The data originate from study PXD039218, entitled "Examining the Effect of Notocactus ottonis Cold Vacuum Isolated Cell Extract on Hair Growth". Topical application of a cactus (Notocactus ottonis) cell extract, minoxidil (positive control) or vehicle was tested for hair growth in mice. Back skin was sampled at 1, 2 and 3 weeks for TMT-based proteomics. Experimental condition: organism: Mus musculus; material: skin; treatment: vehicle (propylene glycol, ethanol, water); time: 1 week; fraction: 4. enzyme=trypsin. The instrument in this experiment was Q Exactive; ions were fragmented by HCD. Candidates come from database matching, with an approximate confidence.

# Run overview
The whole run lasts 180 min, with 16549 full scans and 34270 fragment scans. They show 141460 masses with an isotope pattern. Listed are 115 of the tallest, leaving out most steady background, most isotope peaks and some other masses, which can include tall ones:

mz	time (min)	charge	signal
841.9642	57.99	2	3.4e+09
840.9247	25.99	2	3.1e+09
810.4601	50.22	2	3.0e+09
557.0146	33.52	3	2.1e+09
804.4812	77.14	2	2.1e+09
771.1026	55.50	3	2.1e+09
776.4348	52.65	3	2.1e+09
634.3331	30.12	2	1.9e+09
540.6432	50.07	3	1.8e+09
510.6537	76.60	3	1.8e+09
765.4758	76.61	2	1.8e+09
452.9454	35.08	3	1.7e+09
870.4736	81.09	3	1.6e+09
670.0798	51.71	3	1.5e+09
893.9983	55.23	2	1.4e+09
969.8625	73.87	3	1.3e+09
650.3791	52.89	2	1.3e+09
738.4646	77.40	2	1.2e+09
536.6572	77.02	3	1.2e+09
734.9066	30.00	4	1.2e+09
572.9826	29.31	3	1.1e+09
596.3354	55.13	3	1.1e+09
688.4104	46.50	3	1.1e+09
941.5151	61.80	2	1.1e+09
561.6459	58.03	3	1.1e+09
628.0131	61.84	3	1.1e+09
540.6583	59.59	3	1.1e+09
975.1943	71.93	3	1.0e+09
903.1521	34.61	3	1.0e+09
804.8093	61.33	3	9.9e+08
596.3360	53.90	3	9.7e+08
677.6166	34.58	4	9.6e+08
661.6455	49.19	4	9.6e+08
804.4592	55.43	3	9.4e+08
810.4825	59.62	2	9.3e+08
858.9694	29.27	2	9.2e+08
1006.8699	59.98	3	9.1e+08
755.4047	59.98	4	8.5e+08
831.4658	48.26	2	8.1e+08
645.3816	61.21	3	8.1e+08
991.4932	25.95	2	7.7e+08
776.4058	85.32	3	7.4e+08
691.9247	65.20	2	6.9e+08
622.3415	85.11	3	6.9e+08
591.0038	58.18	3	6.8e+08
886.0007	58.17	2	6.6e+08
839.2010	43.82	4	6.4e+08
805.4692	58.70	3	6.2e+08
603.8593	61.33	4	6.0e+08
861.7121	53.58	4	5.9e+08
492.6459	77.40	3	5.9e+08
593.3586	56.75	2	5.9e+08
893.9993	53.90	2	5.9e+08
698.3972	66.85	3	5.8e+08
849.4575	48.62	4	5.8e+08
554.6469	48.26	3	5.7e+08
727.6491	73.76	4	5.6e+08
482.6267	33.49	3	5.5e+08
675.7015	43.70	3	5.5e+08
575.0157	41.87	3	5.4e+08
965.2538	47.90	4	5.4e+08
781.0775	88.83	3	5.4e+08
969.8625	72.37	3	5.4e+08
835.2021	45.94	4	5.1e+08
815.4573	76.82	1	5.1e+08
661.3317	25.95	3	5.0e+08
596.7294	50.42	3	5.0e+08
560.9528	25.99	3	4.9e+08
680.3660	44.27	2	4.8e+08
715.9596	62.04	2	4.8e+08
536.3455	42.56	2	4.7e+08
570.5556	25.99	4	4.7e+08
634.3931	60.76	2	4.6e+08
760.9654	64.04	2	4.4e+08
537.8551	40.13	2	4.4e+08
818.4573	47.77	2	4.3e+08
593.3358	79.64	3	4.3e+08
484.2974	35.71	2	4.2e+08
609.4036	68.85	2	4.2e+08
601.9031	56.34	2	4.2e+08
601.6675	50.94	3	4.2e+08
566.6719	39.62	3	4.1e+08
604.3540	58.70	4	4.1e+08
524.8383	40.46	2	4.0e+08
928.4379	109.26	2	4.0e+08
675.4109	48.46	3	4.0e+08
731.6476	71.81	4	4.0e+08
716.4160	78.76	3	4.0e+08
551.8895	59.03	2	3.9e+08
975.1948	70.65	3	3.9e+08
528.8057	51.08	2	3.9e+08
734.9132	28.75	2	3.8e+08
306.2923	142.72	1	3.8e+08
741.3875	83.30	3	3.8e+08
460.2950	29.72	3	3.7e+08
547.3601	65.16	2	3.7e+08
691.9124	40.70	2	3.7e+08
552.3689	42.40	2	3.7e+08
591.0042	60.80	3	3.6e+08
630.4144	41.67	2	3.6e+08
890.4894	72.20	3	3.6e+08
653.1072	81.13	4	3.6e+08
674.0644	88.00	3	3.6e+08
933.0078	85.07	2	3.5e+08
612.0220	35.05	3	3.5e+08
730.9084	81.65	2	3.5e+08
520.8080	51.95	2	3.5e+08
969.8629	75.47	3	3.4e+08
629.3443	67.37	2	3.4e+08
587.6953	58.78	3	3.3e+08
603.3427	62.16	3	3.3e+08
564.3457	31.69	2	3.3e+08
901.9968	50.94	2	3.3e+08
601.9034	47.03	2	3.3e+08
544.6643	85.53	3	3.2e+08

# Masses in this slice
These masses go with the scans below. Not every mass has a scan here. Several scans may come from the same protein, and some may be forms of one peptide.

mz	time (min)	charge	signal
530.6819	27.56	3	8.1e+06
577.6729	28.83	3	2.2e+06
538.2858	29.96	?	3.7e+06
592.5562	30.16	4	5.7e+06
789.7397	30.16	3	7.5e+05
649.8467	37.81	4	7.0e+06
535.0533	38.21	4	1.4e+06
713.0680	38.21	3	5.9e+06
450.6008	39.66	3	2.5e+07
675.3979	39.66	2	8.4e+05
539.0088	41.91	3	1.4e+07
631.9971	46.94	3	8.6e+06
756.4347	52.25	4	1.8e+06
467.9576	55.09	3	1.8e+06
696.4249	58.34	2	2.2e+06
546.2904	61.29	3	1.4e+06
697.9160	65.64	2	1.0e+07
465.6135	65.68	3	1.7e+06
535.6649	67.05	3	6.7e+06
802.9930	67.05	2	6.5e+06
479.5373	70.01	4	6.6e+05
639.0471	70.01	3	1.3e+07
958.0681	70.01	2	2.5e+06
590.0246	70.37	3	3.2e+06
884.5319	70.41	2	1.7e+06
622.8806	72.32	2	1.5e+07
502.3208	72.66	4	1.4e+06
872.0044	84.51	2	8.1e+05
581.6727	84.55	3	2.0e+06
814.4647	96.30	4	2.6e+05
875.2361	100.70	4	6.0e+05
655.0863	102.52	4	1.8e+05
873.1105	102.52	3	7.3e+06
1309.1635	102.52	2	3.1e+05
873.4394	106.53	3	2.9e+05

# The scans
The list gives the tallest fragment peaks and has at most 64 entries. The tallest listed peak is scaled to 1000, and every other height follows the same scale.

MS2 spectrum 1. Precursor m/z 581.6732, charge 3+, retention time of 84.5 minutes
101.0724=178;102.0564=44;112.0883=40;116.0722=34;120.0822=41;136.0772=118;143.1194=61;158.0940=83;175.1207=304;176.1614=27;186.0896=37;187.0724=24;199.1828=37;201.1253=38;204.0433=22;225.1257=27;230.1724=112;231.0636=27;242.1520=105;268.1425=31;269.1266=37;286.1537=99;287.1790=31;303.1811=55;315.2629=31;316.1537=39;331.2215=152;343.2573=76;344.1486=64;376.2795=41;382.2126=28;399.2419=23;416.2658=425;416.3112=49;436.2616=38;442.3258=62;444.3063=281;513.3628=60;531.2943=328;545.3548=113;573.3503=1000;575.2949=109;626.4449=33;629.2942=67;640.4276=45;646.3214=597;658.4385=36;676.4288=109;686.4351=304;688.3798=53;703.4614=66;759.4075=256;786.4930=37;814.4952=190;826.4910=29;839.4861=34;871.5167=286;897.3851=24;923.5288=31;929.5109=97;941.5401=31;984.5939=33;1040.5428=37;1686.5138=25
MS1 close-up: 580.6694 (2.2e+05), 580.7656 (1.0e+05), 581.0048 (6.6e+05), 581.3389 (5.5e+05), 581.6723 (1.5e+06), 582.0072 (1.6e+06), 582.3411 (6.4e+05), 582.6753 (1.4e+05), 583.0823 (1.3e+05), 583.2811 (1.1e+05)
Fragment assignments: 101.0724 is imm(Q), 102.0564 is imm(E), 112.0883 is imm(R-NH3), 158.0940 is y1-NH3, 175.1207 is y1, 186.0896 is QG internal, 230.1724 is cleaved tag, 231.0636 is N[Deamidated]D internal, 242.1520 is LQ internal, 286.1537 is y2-NH3, 303.1811 is y2, 331.2215 is b1, 344.1486 is IN[Deamidated]D internal, 399.2419 is y3-NH3, 416.2658 is y3, 416.3112 is a2, 444.3063 is b2, 531.2943 is y4, 545.3548 is a3, 573.3503 is b3, 629.2942 is y5-NH3, 646.3214 is y5, 658.4385 is a4, 686.4351 is b4, 759.4075 is y6, 814.4952 is b5, 871.5167 is b6, 929.5109 is y8, 984.5939 is b7, 1040.5428 is y9-NH3
Candidate sequences:
1) [TMT6plex]-TLELQGLIN[Deamidated]DLQR 99%

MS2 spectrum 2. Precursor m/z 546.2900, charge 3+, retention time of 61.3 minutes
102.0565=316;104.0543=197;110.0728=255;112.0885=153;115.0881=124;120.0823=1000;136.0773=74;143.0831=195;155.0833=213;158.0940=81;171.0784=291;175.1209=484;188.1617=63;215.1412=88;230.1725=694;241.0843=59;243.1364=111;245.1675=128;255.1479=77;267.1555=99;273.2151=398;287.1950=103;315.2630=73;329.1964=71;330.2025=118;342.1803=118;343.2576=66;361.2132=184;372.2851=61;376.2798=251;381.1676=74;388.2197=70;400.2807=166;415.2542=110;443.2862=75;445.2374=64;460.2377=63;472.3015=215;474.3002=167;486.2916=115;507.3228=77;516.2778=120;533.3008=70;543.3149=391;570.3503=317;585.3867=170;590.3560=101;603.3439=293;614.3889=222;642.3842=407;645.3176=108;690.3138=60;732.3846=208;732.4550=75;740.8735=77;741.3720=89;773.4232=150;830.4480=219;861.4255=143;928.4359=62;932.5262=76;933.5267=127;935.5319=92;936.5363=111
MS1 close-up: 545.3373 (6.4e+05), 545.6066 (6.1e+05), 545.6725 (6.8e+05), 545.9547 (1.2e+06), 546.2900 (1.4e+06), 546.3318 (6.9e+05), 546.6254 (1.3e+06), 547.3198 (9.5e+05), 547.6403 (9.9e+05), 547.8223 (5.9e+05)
Fragment assignments: 102.0565 is imm(E), 104.0543 is imm(M), 112.0885 is imm(R-NH3), 158.0940 is y1-NH3, 175.1209 is y1, 230.1725 is cleaved tag, 267.1555 is y4^2, 361.2132 is b1, 388.2197 is y6^2, 445.2374 is y3-NH3, 474.3002 is b2, 516.2778 is y4-NH3, 533.3008 is y4, 603.3439 is b3, 645.3176 is y5-NH3, 732.3846 is b4, 861.4255 is b5
Candidate sequences:
1) [TMT6plex]-MLEEELEAMRR at M+1 99%

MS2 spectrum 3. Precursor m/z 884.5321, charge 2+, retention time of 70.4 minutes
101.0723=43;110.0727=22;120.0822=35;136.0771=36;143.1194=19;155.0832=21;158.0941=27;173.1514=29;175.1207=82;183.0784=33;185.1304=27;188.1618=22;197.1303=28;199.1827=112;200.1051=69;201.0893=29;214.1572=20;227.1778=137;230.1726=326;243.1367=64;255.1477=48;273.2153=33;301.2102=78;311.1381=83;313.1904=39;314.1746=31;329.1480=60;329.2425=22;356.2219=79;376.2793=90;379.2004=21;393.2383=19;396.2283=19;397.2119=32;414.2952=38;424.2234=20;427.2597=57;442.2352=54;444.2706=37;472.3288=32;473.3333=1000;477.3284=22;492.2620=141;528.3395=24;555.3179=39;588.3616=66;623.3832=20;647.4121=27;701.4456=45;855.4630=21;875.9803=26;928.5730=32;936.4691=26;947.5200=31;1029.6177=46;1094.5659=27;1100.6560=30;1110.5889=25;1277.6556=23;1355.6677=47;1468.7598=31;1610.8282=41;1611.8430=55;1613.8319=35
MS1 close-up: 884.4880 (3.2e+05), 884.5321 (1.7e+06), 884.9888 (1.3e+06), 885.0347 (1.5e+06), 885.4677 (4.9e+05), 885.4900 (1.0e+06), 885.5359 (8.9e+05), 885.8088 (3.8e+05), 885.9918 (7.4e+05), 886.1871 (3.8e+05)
Fragment assignments: 101.0723 is imm(Q), 183.0784 is EA-H2O internal, 185.1304 is IA internal, 199.1827 is a2, 200.1051 is AQ internal, 201.0893 is EA internal, 227.1778 is b2, 230.1726 is cleaved tag, 243.1367 is LE internal, 311.1381 is EAQ-H2O internal, 313.1904 is AQI internal, 314.1746 is LEA internal, 329.1480 is EAQ internal, 356.2219 is b3, 376.2793 is y1, 427.2597 is b4, 442.2352 is LEAQ internal, 473.3333 is y2, 555.3179 is b5, 588.3616 is y3, 701.4456 is y4, 928.5730 is y7, 1029.6177 is y8, 1100.6560 is y9
Candidate sequences:
1) LLEAQIATGGIIDPK[TMT6plex] 99%

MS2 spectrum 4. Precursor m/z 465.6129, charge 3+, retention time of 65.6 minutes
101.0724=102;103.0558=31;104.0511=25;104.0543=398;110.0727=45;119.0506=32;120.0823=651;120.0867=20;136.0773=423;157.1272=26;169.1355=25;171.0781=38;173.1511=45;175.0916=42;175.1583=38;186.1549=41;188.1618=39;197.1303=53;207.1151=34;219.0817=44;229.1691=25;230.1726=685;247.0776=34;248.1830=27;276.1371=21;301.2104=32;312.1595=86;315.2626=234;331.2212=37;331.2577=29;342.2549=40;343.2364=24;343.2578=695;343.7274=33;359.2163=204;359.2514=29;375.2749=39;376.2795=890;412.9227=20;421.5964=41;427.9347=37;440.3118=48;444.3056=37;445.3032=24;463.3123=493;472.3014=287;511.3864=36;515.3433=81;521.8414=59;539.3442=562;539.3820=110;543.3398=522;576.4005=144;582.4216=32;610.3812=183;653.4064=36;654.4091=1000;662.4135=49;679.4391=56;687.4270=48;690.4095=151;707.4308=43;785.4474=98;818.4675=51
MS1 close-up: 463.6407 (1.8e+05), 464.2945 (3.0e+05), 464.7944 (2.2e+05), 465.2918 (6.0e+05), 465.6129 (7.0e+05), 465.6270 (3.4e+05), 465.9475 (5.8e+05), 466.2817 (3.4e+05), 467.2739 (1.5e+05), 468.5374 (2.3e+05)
Fragment assignments: 104.0543 is imm(M), 136.0773 is imm(Y), 169.1355 is PV-CO internal, 197.1303 is PV internal, 219.0817 is DM-CO internal, 230.1726 is cleaved tag, 247.0776 is DM internal, 312.1595 is PVD internal, 315.2626 is a1, 343.2578 is b1, 359.2514 is y1-NH3, 376.2795 is y1, 440.3118 is b2, 511.3864 is a3, 539.3442 is y2, 539.3820 is b3, 610.3812 is y3, 654.4091 is b4, 785.4474 is b5
Candidate sequences:
1) [TMT6plex]-LPVDMAYK[TMT6plex] 99%
Probably co-isolated: [TMT6plex]-ELAFQISK[TMT6plex] [z=3] - 463.3123 is y2, 472.3014 is b2, 543.3398 is b3, 576.4005 is y3, 690.4095 is b4, 818.4675 is b5

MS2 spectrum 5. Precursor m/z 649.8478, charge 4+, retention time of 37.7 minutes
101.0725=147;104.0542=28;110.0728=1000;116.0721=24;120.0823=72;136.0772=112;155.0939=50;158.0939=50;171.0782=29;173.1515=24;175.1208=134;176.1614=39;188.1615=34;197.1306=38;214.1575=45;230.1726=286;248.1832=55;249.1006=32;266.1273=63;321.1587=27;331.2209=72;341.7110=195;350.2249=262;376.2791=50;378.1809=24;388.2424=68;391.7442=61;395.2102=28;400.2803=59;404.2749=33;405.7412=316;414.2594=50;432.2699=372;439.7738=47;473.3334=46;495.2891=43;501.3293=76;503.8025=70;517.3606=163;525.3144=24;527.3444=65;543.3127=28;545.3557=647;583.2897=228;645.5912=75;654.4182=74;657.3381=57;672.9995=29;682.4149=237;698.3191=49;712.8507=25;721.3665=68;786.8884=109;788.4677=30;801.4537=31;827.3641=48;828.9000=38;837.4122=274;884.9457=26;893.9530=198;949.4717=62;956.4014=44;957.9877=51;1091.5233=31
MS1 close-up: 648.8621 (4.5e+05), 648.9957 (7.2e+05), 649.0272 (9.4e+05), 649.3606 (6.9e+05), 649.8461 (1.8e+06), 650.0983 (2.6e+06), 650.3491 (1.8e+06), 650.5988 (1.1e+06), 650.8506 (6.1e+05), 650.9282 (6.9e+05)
Fragment assignments: 101.0725 is imm(Q), 104.0542 is imm(M), 110.0728 is imm(H), 136.0772 is imm(Y), 158.0939 is y1-NH3, 175.1208 is y1, 230.1726 is cleaved tag, 266.1273 is HQ internal, 321.1587 is y2-NH3, 331.2209 is b1, 341.7110 is b4^2, 378.1809 is y3-NH3, 395.2102 is y3, 404.2749 is a2, 405.7412 is b5^2, 414.2594 is b2-H2O, 432.2699 is b2, 503.8025 is b7-H2O^2, 517.3606 is a3, 527.3444 is b3-H2O, 545.3557 is b3, 583.2897 is y5, 645.5912 is p-NH3^4, 654.4182 is a4, 657.3381 is y9^2, 682.4149 is b4, 698.3191 is y6, 712.8507 is y10-NH3^2, 721.3665 is y10^2, 786.8884 is y11^2, 827.3641 is y7, 828.9000 is y12-NH3^2, 837.4122 is y12^2, 884.9457 is y13-H2O^2, 893.9530 is y13^2, 949.4717 is y14-NH3^2, 956.4014 is y8, 957.9877 is y14^2
Candidate sequences:
1) [TMT6plex]-TTIHQLTMQK[TMT6plex]EEDTSGYR 99%

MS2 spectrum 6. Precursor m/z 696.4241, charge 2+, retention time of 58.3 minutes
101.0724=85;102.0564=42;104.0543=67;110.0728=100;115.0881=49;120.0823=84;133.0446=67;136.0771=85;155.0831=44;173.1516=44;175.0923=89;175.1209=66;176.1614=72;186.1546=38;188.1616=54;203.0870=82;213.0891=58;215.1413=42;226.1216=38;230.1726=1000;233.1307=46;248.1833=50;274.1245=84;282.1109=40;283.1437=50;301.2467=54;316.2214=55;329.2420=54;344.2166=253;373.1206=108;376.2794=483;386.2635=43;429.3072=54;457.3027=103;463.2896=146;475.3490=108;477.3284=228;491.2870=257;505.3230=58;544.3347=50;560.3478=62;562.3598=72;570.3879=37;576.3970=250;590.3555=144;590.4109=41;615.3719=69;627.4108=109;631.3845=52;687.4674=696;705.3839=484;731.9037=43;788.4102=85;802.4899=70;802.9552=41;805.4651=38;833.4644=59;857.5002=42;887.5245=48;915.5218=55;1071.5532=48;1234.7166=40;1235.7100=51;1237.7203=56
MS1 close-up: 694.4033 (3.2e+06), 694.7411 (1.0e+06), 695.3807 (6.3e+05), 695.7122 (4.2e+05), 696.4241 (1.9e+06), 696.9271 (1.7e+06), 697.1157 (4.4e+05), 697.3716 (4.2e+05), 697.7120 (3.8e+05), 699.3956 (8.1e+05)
Fragment assignments: 120.0823 is imm(F), 213.0891 is DP internal, 215.1413 is IT internal, 230.1726 is cleaved tag, 316.2214 is a1, 344.2166 is b1, 376.2794 is y1, 463.2896 is a2, 477.3284 is y2, 491.2870 is b2, 562.3598 is a3, 590.3555 is b3, 590.4109 is y3, 687.4674 is y4, 705.3839 is b4, 802.4899 is y5, 887.5245 is a6, 915.5218 is b6
Candidate sequences:
1) [TMT6plex]-NFVDPITK[TMT6plex] 99%

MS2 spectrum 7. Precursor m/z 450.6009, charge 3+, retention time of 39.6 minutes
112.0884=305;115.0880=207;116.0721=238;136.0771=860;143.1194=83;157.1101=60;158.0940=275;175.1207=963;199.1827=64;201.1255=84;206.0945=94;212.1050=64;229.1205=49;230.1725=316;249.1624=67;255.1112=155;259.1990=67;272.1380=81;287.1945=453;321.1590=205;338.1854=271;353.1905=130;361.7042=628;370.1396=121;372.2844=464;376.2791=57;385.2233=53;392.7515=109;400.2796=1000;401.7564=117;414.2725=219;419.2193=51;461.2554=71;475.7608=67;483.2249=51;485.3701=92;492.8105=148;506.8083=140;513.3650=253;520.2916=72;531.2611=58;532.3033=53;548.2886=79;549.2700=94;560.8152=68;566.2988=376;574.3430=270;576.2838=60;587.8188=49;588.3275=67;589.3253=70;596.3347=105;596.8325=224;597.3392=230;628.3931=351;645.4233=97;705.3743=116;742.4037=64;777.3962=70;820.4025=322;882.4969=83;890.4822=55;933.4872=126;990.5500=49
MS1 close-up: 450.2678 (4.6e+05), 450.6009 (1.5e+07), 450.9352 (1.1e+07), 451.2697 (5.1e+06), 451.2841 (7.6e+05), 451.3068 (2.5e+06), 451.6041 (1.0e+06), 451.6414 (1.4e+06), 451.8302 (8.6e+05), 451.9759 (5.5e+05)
Fragment assignments: 112.0884 is imm(R-NH3), 136.0771 is imm(Y), 157.1101 is y1-H2O, 158.0940 is y1-NH3, 175.1207 is y1, 201.1255 is ID-CO internal, 229.1205 is ID internal, 230.1725 is cleaved tag, 259.1990 is a1, 272.1380 is DR internal, 287.1945 is b1, 321.1590 is y2-NH3, 338.1854 is y2, 353.1905 is y5-NH3^2, 361.7042 is y5^2, 372.2844 is a2, 385.2233 is IDR internal, 392.7515 is b5^2, 400.2796 is b2, 419.2193 is y6^2, 475.7608 is y7^2, 485.3701 is a3, 506.8083 is b7^2, 513.3650 is b3, 532.3033 is y8^2, 548.2886 is y4-H2O, 549.2700 is y4-NH3, 566.2988 is y4, 628.3931 is b4, 705.3743 is y5-NH3, 820.4025 is y6-NH3, 882.4969 is b6-NH3, 933.4872 is y7-NH3
Candidate sequences:
1) [TMT6plex]-GLIDRDLYR 99%

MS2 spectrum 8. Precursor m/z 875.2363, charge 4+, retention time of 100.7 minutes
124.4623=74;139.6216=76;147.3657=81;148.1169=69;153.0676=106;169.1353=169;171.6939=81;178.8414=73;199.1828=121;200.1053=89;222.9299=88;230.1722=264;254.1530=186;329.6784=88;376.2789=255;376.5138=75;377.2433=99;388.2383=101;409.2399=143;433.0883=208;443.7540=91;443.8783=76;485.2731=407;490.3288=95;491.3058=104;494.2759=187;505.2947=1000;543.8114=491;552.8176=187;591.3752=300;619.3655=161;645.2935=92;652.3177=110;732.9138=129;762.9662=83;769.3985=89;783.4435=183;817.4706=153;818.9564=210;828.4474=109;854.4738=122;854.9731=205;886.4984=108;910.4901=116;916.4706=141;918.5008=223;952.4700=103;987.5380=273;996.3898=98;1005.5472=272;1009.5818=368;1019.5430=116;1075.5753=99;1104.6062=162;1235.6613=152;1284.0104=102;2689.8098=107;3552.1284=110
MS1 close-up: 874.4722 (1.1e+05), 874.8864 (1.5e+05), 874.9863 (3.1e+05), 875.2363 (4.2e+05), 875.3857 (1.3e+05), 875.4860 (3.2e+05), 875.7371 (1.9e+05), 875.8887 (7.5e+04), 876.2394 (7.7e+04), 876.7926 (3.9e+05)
Fragment assignments: 200.1053 is AQ internal, 230.1722 is cleaved tag, 376.2789 is y1, 377.2433 is b1, 388.2383 is y4^2, 490.3288 is b2, 505.2947 is y6^2, 591.3752 is b3, 619.3655 is y3, 645.2935 is PESTVM internal, 732.9138 is y11^2, 783.4435 is y12^2, 817.4706 is b5, 818.9564 is y13^2, 854.4738 is y14^2, 854.9731 is y14^2 isotope, 886.4984 is b6-H2O, 918.5008 is y15^2, 987.5380 is b7-H2O, 1005.5472 is b7, 1009.5818 is y6, 1235.6613 is b9
Candidate sequences:
1) [TMT6plex]-FITPESTVMLLEAQAATGGIIDPHRNEK[TMT6plex] at M+1 98%

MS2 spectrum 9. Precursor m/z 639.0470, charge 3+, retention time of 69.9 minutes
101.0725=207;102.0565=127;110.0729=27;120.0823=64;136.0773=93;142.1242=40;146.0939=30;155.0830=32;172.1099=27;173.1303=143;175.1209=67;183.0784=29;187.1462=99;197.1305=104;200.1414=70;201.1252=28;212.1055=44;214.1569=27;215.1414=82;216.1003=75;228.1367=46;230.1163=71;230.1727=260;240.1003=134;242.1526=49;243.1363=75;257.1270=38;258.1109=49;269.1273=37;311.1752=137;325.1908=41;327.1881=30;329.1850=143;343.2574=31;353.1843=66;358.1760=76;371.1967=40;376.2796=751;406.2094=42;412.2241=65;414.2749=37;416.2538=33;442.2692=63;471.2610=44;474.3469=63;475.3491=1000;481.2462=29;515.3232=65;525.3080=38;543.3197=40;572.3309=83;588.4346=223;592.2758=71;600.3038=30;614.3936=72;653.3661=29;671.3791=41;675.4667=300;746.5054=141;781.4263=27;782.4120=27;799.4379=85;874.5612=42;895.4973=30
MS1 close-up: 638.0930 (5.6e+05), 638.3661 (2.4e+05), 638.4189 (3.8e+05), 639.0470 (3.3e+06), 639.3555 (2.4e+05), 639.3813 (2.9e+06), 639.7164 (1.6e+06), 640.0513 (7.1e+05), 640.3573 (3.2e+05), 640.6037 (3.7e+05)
Fragment assignments: 101.0725 is imm(Q), 102.0565 is imm(E), 173.1303 is SI-CO internal, 187.1462 is a2, 197.1305 is b2-H2O, 200.1414 is NL-CO internal, 201.1252 is SI internal, 212.1055 is TQ-H2O internal, 214.1569 is QL-CO internal, 215.1414 is b2, 216.1003 is TN internal, 228.1367 is NL internal, 230.1163 is TQ internal, 230.1727 is cleaved tag, 240.1003 is EQ-H2O internal, 242.1526 is QL internal, 243.1363 is LE internal, 257.1270 is QQ internal, 258.1109 is EQ internal, 311.1752 is b3-H2O, 329.1850 is b3, 353.1843 is QLE-H2O internal, 358.1760 is TQQ internal, 371.1967 is QLE internal, 376.2796 is y1, 414.2749 is a4, 442.2692 is b4, 471.2610 is LTQQ internal, 475.3491 is y2, 515.3232 is a5, 525.3080 is b5-H2O, 543.3197 is b5, 588.4346 is y3, 653.3661 is b6-H2O, 671.3791 is b6, 675.4667 is y4, 746.5054 is y5, 781.4263 is b7-H2O, 782.4120 is b7-NH3, 799.4379 is b7, 874.5612 is y6, 895.4973 is b8-NH3
Candidate sequences:
1) ITNLTQQLEQASIVK[TMT6plex] 99%

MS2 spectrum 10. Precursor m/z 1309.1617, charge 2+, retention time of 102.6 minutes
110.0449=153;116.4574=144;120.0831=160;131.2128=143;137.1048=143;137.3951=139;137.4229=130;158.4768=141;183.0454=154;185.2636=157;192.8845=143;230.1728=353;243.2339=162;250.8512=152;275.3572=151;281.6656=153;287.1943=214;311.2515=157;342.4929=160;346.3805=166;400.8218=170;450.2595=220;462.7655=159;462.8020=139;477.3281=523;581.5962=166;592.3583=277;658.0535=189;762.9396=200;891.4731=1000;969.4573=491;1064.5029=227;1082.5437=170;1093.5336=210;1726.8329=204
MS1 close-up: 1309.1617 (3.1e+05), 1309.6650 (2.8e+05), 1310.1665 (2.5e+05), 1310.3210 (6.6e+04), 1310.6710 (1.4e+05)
Fragment assignments: 120.0831 is imm(F), 230.1728 is cleaved tag, 287.1943 is b1, 450.2595 is b2, 477.3281 is y2, 592.3583 is y3, 891.4731 is y6, 969.4573 is b6, 1082.5437 is b7, 1093.5336 is y8, 1726.8329 is b13
Candidate sequences:
1) [TMT6plex]-GYFNEELSEILSDPSDDTK[TMT6plex] 90%

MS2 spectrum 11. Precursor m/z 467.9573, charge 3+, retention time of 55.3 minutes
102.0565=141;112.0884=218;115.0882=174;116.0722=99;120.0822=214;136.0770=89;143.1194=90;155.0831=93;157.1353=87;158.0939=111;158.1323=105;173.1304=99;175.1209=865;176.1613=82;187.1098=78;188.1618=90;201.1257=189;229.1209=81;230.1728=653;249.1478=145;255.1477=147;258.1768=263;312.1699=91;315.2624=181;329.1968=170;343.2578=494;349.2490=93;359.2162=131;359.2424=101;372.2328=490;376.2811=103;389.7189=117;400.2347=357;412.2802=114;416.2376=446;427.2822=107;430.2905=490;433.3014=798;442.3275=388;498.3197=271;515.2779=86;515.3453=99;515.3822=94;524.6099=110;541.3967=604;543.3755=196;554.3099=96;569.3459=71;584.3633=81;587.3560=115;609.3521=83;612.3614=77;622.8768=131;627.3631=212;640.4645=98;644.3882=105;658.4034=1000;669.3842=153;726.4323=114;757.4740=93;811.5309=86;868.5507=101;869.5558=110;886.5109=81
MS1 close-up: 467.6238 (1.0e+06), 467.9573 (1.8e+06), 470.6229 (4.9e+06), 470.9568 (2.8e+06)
Fragment assignments: 102.0565 is imm(E), 112.0884 is imm(R-NH3), 158.0939 is y1-NH3, 173.1304 is SL-CO internal, 175.1209 is y1, 201.1257 is SL internal, 229.1209 is LD internal, 230.1728 is cleaved tag, 258.1768 is y4^2, 315.2624 is a1, 343.2578 is b1, 372.2328 is y6^2, 412.2802 is b2-H2O, 427.2822 is y3-NH3, 430.2905 is b2, 498.3197 is y4-NH3, 515.3453 is y4, 515.3822 is a3, 543.3755 is b3, 627.3631 is y5-NH3, 644.3882 is y5, 658.4034 is b4, 726.4323 is y6-NH3, 757.4740 is b5, 886.5109 is b6
Candidate sequences:
1) [TMT6plex]-LSLDVEALRR at M+1 99%

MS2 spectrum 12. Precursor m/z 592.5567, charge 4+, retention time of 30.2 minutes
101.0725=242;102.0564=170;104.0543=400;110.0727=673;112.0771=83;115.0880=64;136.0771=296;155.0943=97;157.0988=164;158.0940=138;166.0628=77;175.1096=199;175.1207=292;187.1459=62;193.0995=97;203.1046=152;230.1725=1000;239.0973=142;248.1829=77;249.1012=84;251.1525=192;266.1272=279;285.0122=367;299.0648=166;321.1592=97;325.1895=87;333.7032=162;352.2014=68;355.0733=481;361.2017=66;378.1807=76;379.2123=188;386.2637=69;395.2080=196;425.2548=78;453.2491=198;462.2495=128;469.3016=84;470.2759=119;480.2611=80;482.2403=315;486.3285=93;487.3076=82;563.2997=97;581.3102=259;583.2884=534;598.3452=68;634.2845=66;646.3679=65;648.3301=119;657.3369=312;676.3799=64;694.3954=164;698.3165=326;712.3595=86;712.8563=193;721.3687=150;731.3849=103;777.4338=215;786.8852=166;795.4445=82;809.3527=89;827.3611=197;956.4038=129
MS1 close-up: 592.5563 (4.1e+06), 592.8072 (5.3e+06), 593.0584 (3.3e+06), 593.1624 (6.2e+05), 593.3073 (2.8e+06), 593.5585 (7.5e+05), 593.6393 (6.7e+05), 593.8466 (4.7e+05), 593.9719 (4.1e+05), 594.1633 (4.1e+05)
Against scan 5, this peptide measures about 229.16 Da lighter. Shared peaks include scan 5's y3, y5, y6, y7, y8, y9^2, y10^2 and y11^2. Moved by the same mass: scan 5's b2 to 203.1046, b4 to 453.2491.
Fragment assignments: 101.0725 is imm(Q), 102.0564 is imm(E), 104.0543 is imm(M), 110.0727 is imm(H), 136.0771 is imm(Y), 158.0940 is y1-NH3, 175.1096 is a2, 175.1207 is y1, 203.1046 is b2, 230.1725 is cleaved tag, 251.1525 is IH internal, 266.1272 is HQ internal, 321.1592 is y2-NH3, 352.2014 is TIH internal, 378.1807 is y3-NH3, 379.2123 is IHQ internal, 395.2080 is y3, 425.2548 is a4, 453.2491 is b4, 480.2611 is TIHQ internal, 482.2403 is y4, 486.3285 is QK[TMT6plex] internal, 563.2997 is b5-H2O, 581.3102 is b5, 583.2884 is y5, 648.3301 is y9-H2O^2, 657.3369 is y9^2, 676.3799 is b6-H2O, 694.3954 is b6, 698.3165 is y6, 712.3595 is y10-H2O^2, 712.8563 is y10-NH3^2, 721.3687 is y10^2, 731.3849 is K[TMT6plex]EED internal, 777.4338 is b7-H2O, 786.8852 is y11^2, 795.4445 is b7, 809.3527 is y7-H2O, 827.3611 is y7, 956.4038 is y8
Candidate sequences:
1) TTIHQLTMQK[TMT6plex]EEDTSGYR 99%

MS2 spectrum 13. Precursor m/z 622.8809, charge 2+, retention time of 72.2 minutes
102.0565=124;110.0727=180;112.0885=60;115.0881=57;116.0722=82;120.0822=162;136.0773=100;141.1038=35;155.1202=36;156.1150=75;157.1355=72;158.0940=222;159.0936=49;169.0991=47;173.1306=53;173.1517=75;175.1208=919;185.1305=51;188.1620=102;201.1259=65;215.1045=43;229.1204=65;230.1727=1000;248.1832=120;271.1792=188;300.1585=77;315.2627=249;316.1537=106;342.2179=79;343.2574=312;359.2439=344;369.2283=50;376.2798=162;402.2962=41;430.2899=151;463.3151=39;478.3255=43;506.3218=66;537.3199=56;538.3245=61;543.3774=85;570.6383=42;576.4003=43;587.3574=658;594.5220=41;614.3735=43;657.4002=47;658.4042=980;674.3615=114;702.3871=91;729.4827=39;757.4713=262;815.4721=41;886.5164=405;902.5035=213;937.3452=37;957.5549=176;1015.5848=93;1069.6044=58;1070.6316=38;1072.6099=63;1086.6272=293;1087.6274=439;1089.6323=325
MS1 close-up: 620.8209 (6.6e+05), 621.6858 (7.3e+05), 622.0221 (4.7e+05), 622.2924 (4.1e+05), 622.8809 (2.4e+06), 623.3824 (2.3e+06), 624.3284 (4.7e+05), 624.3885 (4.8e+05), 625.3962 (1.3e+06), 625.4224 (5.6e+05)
Fragment assignments: 102.0565 is imm(E), 112.0885 is imm(R-NH3), 157.1355 is AL-CO internal, 158.0940 is y1-NH3, 173.1306 is SL-CO internal, 175.1208 is y1, 185.1305 is AL internal, 201.1259 is SL internal, 215.1045 is DV internal, 229.1204 is LD internal, 230.1727 is cleaved tag, 271.1792 is y2-NH3, 300.1585 is VEA internal, 315.2627 is a1, 316.1537 is SLD internal, 342.2179 is y3-NH3, 343.2574 is b1, 359.2439 is y3, 402.2962 is a2, 430.2899 is b2, 543.3774 is b3, 587.3574 is y5, 614.3735 is p-NH3^2, 658.4042 is b4, 702.3871 is y6, 729.4827 is a5, 757.4713 is b5, 815.4721 is y7, 886.5164 is b6, 902.5035 is y8, 957.5549 is b7, 1070.6316 is b8
Candidate sequences:
1) [TMT6plex]-LSLDVEALR 99%

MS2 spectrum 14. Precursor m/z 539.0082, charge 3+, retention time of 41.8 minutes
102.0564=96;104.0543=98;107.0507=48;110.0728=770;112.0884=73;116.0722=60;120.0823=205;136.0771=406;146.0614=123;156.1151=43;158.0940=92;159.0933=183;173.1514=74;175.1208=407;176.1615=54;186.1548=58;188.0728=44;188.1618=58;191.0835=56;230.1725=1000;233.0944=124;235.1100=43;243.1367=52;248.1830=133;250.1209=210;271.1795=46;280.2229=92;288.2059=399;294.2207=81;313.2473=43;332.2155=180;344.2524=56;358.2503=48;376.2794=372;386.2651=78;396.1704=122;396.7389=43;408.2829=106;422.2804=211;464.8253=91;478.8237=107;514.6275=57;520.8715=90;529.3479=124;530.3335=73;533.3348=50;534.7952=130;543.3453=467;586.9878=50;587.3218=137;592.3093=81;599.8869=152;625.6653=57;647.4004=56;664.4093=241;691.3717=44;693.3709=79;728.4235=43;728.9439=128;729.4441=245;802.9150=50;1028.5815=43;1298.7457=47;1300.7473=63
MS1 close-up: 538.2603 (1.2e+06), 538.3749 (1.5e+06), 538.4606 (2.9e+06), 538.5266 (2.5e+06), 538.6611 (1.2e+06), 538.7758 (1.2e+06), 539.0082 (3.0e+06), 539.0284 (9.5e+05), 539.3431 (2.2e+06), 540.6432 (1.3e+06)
Fragment assignments: 102.0564 is imm(E), 112.0884 is imm(R-NH3), 158.0940 is y1-NH3, 175.1208 is y1, 230.1725 is cleaved tag, 271.1795 is y2-NH3, 288.2059 is y2, 294.2207 is b1^2, 358.2503 is b2^2, 422.2804 is b3^2, 478.8237 is b4^2, 530.3335 is y4, 533.3348 is p-NH3^3, 543.3453 is b5^2, 599.8869 is b6^2, 664.4093 is b7^2, 1028.5815 is y8
Candidate sequences:
1) [TMT6plex]-K[TMT6plex]QQLEIELR 99%

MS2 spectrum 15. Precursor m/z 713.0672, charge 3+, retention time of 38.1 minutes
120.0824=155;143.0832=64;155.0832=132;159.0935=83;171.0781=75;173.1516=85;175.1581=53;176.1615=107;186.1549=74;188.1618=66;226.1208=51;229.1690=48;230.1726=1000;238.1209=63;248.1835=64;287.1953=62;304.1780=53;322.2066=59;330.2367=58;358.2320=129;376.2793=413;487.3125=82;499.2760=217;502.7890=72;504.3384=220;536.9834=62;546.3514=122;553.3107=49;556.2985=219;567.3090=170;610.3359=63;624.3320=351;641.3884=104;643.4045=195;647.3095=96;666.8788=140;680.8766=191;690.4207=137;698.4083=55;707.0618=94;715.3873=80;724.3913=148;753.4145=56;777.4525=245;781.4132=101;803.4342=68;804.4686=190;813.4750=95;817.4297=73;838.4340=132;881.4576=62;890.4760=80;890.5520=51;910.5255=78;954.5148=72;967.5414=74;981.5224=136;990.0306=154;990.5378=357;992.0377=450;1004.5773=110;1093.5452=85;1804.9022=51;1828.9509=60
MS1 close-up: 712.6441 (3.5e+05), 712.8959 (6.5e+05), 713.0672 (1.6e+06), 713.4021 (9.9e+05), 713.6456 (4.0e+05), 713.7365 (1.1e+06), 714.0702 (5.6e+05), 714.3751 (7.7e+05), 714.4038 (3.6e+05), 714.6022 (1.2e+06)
Fragment assignments: 159.0935 is imm(W), 230.1726 is cleaved tag, 330.2367 is a1, 358.2320 is b1, 376.2793 is y1, 487.3125 is y2-NH3, 502.7890 is b4^2, 504.3384 is y2, 567.3090 is b5^2, 624.3320 is b6^2, 647.3095 is b3, 680.8766 is b7^2, 690.4207 is y3, 707.0618 is p-H2O^3, 715.3873 is b8-H2O^2, 724.3913 is b8^2, 777.4525 is y4, 817.4297 is b9^2, 881.4576 is b10^2, 890.4760 is y10^2, 1004.5773 is b4
Candidate sequences:
1) [TMT6plex]-QC[Carbamidomethyl]EK[TMT6plex]ENLSWQK[TMT6plex] 99%

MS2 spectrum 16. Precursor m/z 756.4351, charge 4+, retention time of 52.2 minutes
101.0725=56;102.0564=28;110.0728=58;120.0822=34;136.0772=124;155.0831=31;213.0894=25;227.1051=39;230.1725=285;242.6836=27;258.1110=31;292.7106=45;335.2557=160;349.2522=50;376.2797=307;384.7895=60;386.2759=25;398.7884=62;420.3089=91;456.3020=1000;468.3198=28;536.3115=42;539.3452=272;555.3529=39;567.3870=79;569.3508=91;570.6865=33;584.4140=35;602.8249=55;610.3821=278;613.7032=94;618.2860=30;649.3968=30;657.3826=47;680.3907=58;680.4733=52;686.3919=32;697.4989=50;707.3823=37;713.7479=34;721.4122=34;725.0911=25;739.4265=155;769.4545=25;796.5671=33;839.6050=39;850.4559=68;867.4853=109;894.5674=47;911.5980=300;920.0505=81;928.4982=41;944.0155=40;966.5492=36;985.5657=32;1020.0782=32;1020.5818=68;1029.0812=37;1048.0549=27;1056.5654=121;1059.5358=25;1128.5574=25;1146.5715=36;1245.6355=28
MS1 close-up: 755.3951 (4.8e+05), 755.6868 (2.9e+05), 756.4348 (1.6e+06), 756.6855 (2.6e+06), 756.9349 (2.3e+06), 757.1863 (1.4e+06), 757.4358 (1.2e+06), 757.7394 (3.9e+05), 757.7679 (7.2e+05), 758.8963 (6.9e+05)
Fragment assignments: 101.0725 is imm(Q), 102.0564 is imm(E), 136.0772 is imm(Y), 213.0894 is DP internal, 227.1051 is PE internal, 230.1725 is cleaved tag, 258.1110 is QE internal, 292.7106 is b3^2, 349.2522 is b4^2, 376.2797 is y1, 386.2759 is b1, 398.7884 is b5^2, 456.3020 is b6^2, 468.3198 is b2-NH3, 539.3452 is y2, 567.3870 is b3-NH3, 569.3508 is b8^2, 570.6865 is b11^3, 584.4140 is b3, 610.3821 is y3, 613.7032 is b12^3, 657.3826 is b13^3, 680.4733 is b4-NH3, 686.3919 is b14^3, 697.4989 is b4, 721.4122 is y4-H2O, 739.4265 is y4, 796.5671 is b5, 850.4559 is y5-NH3, 867.4853 is y5, 894.5674 is b6-NH3, 911.5980 is b6, 920.0505 is b12^2, 928.4982 is PETNK[TMT6plex]E internal, 966.5492 is y6, 985.5657 is b13^2, 1020.0782 is b14-H2O^2, 1020.5818 is b14-NH3^2, 1029.0812 is b14^2, 1048.0549 is y14-NH3^2, 1056.5654 is y14^2
Candidate sequences:
1) [TMT6plex]-RVVIVDPETNK[TMT6plex]EMSVQEAYK[TMT6plex] 99%

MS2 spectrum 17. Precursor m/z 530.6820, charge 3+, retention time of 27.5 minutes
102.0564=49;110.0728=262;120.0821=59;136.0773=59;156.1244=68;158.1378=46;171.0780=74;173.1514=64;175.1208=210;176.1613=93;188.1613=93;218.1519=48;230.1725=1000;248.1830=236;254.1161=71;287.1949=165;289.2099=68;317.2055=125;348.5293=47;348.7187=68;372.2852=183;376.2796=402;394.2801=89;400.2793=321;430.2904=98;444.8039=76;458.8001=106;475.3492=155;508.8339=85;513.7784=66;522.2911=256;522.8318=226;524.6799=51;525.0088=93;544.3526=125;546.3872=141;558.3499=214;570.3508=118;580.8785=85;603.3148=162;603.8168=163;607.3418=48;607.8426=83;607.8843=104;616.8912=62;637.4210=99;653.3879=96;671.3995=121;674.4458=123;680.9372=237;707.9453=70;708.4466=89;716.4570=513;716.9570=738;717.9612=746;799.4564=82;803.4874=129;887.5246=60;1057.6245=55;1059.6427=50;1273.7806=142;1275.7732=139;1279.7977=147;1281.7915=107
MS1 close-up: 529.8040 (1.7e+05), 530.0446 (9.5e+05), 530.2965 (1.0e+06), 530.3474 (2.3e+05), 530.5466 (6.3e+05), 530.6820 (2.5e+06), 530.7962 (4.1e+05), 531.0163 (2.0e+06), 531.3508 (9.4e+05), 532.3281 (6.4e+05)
Fragment assignments: 102.0564 is imm(E), 230.1725 is cleaved tag, 289.2099 is a1, 317.2055 is b1, 376.2796 is y1, 394.2801 is b3^2, 430.2904 is b2, 458.8001 is b4^2, 475.3492 is y2, 522.8318 is b5^2, 524.6799 is p-H2O^3, 525.0088 is p-NH3^3, 546.3872 is y3, 558.3499 is b6^2, 580.8785 is y6^2, 607.8843 is b7^2, 637.4210 is y7^2, 674.4458 is y4, 803.4874 is y5
Candidate sequences:
1) [TMT6plex]-SLK[TMT6plex]EQAVK[TMT6plex] 99%

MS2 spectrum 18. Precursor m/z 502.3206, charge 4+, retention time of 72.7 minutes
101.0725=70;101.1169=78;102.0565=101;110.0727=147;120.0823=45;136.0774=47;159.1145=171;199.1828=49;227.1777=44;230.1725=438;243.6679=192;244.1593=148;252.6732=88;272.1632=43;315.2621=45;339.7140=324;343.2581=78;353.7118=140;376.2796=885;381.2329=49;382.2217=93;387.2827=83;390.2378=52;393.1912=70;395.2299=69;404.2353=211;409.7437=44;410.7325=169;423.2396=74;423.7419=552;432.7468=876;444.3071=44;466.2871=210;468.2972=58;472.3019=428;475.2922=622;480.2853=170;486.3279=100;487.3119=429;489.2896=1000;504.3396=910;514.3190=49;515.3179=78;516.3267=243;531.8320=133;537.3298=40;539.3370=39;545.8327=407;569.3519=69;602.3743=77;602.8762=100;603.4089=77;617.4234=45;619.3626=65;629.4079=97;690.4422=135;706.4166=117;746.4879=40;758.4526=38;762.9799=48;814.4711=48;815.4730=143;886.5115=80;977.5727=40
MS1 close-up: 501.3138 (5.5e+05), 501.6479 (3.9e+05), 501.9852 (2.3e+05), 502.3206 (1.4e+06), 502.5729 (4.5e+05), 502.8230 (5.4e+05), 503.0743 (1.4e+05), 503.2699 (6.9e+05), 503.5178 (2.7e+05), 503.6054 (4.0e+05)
Fragment assignments: 101.0725 is imm(Q), 102.0565 is imm(E), 110.0727 is imm(H), 199.1828 is LL-CO internal, 227.1777 is LL internal, 230.1725 is cleaved tag, 244.1593 is y2-NH3^2, 252.6732 is y2^2, 272.1632 is TGL internal, 315.2621 is a1, 343.2581 is b1, 353.7118 is b4^2, 376.2796 is y1, 393.1912 is PHTG internal, 395.2299 is b5-H2O^2, 404.2353 is b5^2, 423.7419 is b6-H2O^2, 432.7468 is b6^2, 444.3071 is a2, 472.3019 is b2, 480.2853 is b7-H2O^2, 486.3279 is y2-H2O, 487.3119 is y2-NH3, 489.2896 is b7^2, 504.3396 is y2, 545.8327 is b8^2, 569.3519 is b3, 602.3743 is b9^2, 602.8762 is b9^2 isotope, 603.4089 is y3, 619.3626 is PHTGLL internal, 690.4422 is y4, 706.4166 is b4, 977.5727 is b7
Candidate sequences:
1) [TMT6plex]-IEPHTGLLLLSVQK[TMT6plex] 99%

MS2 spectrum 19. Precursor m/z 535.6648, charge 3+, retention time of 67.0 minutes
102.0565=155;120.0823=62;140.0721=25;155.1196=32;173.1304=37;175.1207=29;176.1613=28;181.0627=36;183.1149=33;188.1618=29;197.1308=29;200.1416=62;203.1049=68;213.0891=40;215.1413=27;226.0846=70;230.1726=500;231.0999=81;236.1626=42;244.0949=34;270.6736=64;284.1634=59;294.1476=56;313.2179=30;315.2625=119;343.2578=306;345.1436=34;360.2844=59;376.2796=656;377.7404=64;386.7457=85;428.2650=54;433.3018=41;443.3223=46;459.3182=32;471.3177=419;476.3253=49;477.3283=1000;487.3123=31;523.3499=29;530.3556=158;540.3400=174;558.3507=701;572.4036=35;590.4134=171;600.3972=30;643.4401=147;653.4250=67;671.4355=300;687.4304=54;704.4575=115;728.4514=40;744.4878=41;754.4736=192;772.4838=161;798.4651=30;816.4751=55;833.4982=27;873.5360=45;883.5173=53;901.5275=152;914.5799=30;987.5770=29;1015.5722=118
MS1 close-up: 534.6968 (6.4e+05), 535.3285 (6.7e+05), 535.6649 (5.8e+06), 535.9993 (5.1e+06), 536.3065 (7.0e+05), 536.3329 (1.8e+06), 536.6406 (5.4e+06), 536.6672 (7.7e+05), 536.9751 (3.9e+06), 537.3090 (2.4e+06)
Fragment assignments: 102.0565 is imm(E), 197.1308 is LT-H2O internal, 203.1049 is TE-CO internal, 213.0891 is TE-H2O internal, 215.1413 is LT internal, 226.0846 is EN-H2O internal, 230.1726 is cleaved tag, 231.0999 is TE internal, 244.0949 is EN internal, 315.2625 is a1, 343.2578 is b1, 345.1436 is TEN internal, 376.2796 is y1, 443.3223 is a2, 459.3182 is y2-H2O, 471.3177 is b2, 477.3283 is y2, 530.3556 is a3, 540.3400 is b3-H2O, 558.3507 is b3, 572.4036 is y3-H2O, 590.4134 is y3, 643.4401 is a4, 653.4250 is b4-H2O, 671.4355 is b4, 687.4304 is y4-NH3, 704.4575 is y4, 744.4878 is a5, 754.4736 is b5-H2O, 772.4838 is b5, 816.4751 is y5-NH3, 833.4982 is y5, 873.5360 is a6, 883.5173 is b6-H2O, 901.5275 is b6, 987.5770 is a7, 1015.5722 is b7
Candidate sequences:
1) [TMT6plex]-LQSLTENLTK[TMT6plex] 99%

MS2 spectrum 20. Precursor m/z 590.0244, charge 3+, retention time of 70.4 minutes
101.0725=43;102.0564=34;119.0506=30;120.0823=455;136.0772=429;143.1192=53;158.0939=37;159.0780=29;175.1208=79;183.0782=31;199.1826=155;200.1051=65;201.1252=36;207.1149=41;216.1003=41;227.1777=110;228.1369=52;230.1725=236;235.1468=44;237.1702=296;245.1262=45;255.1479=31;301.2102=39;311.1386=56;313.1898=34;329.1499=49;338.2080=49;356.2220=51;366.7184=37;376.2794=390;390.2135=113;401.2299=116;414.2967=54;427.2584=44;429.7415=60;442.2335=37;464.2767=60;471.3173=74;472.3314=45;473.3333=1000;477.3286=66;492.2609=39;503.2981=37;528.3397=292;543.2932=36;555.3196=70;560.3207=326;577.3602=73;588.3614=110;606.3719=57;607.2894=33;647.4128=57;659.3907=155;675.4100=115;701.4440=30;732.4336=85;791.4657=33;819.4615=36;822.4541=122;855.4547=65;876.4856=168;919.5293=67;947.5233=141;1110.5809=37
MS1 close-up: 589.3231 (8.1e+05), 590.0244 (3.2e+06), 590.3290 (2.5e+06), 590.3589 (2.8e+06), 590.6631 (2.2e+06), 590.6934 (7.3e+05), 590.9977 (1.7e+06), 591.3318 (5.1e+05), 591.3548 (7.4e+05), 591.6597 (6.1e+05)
Same neutral mass as scan 3, in a different charge state and at about the same time. Recurring here: scan 3's b2, b3, b4, b5, y1, y2, y3 and y4.
Fragment assignments: 101.0725 is imm(Q), 102.0564 is imm(E), 199.1826 is a2, 216.1003 is TGG internal, 227.1777 is b2, 228.1369 is GGI internal, 230.1725 is cleaved tag, 237.1702 is y2^2, 311.1386 is EAQ-H2O internal, 313.1898 is AQI internal, 329.1499 is EAQ internal, 338.2080 is b3-H2O, 356.2220 is b3, 376.2794 is y1, 427.2584 is b4, 442.2335 is LEAQ internal, 473.3333 is y2, 555.3196 is b5, 588.3614 is y3, 701.4440 is y4
Candidate sequences:
1) LLEAQIATGGIIDPK[TMT6plex] 99%

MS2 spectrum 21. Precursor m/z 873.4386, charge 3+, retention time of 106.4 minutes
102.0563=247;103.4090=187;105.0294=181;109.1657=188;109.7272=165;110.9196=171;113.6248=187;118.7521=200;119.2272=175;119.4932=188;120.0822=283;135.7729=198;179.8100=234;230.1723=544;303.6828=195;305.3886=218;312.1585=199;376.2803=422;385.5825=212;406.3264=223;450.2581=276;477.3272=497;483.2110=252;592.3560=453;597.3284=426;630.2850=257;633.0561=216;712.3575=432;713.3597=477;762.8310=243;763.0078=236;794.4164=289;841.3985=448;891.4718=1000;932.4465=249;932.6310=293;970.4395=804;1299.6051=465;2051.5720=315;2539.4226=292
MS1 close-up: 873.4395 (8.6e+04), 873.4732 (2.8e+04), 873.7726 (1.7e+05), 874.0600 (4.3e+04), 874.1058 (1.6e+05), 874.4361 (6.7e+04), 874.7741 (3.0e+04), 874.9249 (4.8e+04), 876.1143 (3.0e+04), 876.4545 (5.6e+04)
Relative to scan 10, the neutral mass is about 0.99 Da heavier. The peaks in common include that scan's b2, y2, y3 and y6. Shifted by that mass: scan 10's b6 to 970.4395.
Fragment assignments: 102.0563 is imm(E), 120.0822 is imm(F), 230.1723 is cleaved tag, 376.2803 is y1, 450.2581 is b2, 477.3272 is y2, 592.3560 is y3, 597.3284 is b3, 712.3575 is b4, 794.4164 is y5, 841.3985 is b5, 891.4718 is y6, 970.4395 is b6, 1299.6051 is b9
Candidate sequences:
1) [TMT6plex]-GYFN[Deamidated]EELSEILSDPSDDTK[TMT6plex] 99%

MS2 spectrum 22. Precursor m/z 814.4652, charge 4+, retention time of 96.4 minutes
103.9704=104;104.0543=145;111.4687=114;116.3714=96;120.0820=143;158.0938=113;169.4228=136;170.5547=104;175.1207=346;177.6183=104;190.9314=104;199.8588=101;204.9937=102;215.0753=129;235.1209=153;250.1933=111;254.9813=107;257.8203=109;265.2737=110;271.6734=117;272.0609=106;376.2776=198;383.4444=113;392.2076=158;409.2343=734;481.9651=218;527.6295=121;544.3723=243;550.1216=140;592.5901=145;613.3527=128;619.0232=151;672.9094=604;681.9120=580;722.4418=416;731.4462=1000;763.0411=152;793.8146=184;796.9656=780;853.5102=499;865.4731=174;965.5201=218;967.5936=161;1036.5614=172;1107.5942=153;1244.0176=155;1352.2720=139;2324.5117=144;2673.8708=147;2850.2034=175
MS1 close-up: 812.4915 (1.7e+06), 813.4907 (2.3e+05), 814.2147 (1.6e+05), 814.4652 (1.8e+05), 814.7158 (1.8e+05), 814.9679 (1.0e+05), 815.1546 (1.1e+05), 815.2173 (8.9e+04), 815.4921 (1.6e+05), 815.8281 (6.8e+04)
Fragment assignments: 104.0543 is imm(M), 120.0820 is imm(F), 158.0938 is y1-NH3, 175.1207 is y1, 235.1209 is PH internal, 392.2076 is y3-NH3, 409.2343 is y3, 672.9094 is b8-H2O^2, 681.9120 is b8^2, 722.4418 is b9-H2O^2, 731.4462 is b9^2, 796.9656 is b10^2, 853.5102 is b11^2, 965.5201 is y9, 1036.5614 is y10, 1107.5942 is y11
Candidate sequences:
1) [TMT6plex]-K[TMT6plex]FITPESTVMLLEAQAATGGIIDPHR at M+1 90%

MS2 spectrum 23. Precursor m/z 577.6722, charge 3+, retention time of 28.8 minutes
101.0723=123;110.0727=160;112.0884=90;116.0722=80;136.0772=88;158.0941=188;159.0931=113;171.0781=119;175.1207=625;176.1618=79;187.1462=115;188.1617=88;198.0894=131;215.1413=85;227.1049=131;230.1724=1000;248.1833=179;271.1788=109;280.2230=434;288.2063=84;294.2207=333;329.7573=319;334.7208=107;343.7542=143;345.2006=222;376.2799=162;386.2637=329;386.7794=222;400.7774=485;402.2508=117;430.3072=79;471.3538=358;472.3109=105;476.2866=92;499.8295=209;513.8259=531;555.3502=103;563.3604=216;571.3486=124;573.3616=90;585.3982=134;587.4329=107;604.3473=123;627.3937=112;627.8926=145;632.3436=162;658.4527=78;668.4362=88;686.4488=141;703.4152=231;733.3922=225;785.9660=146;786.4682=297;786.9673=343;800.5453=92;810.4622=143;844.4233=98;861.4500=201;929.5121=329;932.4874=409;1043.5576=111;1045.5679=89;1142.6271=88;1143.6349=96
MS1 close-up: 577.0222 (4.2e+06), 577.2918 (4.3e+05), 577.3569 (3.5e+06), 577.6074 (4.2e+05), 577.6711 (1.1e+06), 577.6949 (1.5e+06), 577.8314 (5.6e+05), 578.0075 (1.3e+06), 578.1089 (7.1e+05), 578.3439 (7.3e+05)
Fragment assignments: 101.0723 is imm(Q), 112.0884 is imm(R-NH3), 158.0941 is y1-NH3, 175.1207 is y1, 230.1724 is cleaved tag, 271.1788 is y2-NH3, 288.2063 is y2, 334.7208 is b4-H2O^2, 402.2508 is y3, 471.3538 is b2, 555.3502 is K[TMT6plex]NT-H2O internal, 573.3616 is K[TMT6plex]NT internal, 585.3982 is b3, 632.3436 is y5, 658.4527 is a4, 668.4362 is b4-H2O, 686.4488 is b4, 733.3922 is y6, 844.4233 is y7-NH3, 861.4500 is y7, 932.4874 is y8, 1045.5679 is y9
Candidate sequences:
1) LK[TMT6plex]NTLAQTTENLR 90%

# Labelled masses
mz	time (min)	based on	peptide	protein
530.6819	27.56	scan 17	[TMT6plex]-SLK[TMT6plex]EQAVK[TMT6plex]	Dsp
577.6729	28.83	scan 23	LK[TMT6plex]NTLAQTTENLR	Dsp
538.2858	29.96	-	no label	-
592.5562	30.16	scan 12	TTIHQLTMQK[TMT6plex]EEDTSGYR	Dsp
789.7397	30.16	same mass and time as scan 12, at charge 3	TTIHQLTMQK[TMT6plex]EEDTSGYR	Dsp
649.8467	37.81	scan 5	[TMT6plex]-TTIHQLTMQK[TMT6plex]EEDTSGYR	Dsp
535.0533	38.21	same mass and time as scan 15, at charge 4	[TMT6plex]-QC[Carbamidomethyl]EK[TMT6plex]ENLSWQK[TMT6plex]	Dsp
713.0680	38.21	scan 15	[TMT6plex]-QC[Carbamidomethyl]EK[TMT6plex]ENLSWQK[TMT6plex]	Dsp
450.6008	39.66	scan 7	[TMT6plex]-GLIDRDLYR	Dsp
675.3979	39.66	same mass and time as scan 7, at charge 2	[TMT6plex]-GLIDRDLYR	Dsp
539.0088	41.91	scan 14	[TMT6plex]-K[TMT6plex]QQLEIELR	Dsp
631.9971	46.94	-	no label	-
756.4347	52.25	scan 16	[TMT6plex]-RVVIVDPETNK[TMT6plex]EMSVQEAYK[TMT6plex]	Dsp
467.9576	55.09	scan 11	[TMT6plex]-LSLDVEALRR at M+1	Dsp
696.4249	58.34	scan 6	[TMT6plex]-NFVDPITK[TMT6plex]	Dsp
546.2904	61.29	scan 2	[TMT6plex]-MLEEELEAMRR at M+1	Dsp
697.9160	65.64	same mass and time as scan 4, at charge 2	[TMT6plex]-LPVDMAYK[TMT6plex]	Dsp
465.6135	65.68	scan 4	[TMT6plex]-LPVDMAYK[TMT6plex]	Dsp
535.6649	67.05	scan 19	[TMT6plex]-LQSLTENLTK[TMT6plex]	Dsp
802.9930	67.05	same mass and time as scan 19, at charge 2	[TMT6plex]-LQSLTENLTK[TMT6plex]	Dsp
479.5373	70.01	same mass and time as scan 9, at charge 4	ITNLTQQLEQASIVK[TMT6plex]	Dsp
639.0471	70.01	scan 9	ITNLTQQLEQASIVK[TMT6plex]	Dsp
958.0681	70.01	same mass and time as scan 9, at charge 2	ITNLTQQLEQASIVK[TMT6plex]	Dsp
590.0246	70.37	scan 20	LLEAQIATGGIIDPK[TMT6plex]	Dsp
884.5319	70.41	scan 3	LLEAQIATGGIIDPK[TMT6plex]	Dsp
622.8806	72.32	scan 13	[TMT6plex]-LSLDVEALR	Dsp
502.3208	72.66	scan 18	[TMT6plex]-IEPHTGLLLLSVQK[TMT6plex]	Dsp
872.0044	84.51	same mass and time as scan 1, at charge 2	[TMT6plex]-TLELQGLIN[Deamidated]DLQR	Dsp
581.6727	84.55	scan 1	[TMT6plex]-TLELQGLIN[Deamidated]DLQR	Dsp
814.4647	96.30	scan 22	[TMT6plex]-K[TMT6plex]FITPESTVMLLEAQAATGGIIDPHR at M+1	Dsp
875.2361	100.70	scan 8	[TMT6plex]-FITPESTVMLLEAQAATGGIIDPHRNEK[TMT6plex] at M+1	Dsp
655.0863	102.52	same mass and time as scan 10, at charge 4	[TMT6plex]-GYFNEELSEILSDPSDDTK[TMT6plex]	Dsp
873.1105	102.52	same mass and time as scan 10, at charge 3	[TMT6plex]-GYFNEELSEILSDPSDDTK[TMT6plex]	Dsp
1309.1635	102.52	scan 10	[TMT6plex]-GYFNEELSEILSDPSDDTK[TMT6plex]	Dsp
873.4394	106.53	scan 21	[TMT6plex]-GYFN[Deamidated]EELSEILSDPSDDTK[TMT6plex]	Dsp

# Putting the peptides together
- Scans 1, 2, 3, 4, 5, 6, 7, 8, 9, 10, 11, 12, 13, 14, 15, 16, 17, 18, 19, 20, 21, 22 and 23: 20 peptides of Desmoplakin (Dsp, E9Q557, Mus musculus). These scans cover residues 1159-1169, 1387-1404, 1424-1436, 1456-1464, 1605-1638, 1669-1678, 1718-1727, 1775-1787, 2050-2078, 2164-2172, 2183-2190, 2204-2217, 2379-2393, 2398-2405, 2407-2425 and 2477-2496 of its 2883 residues.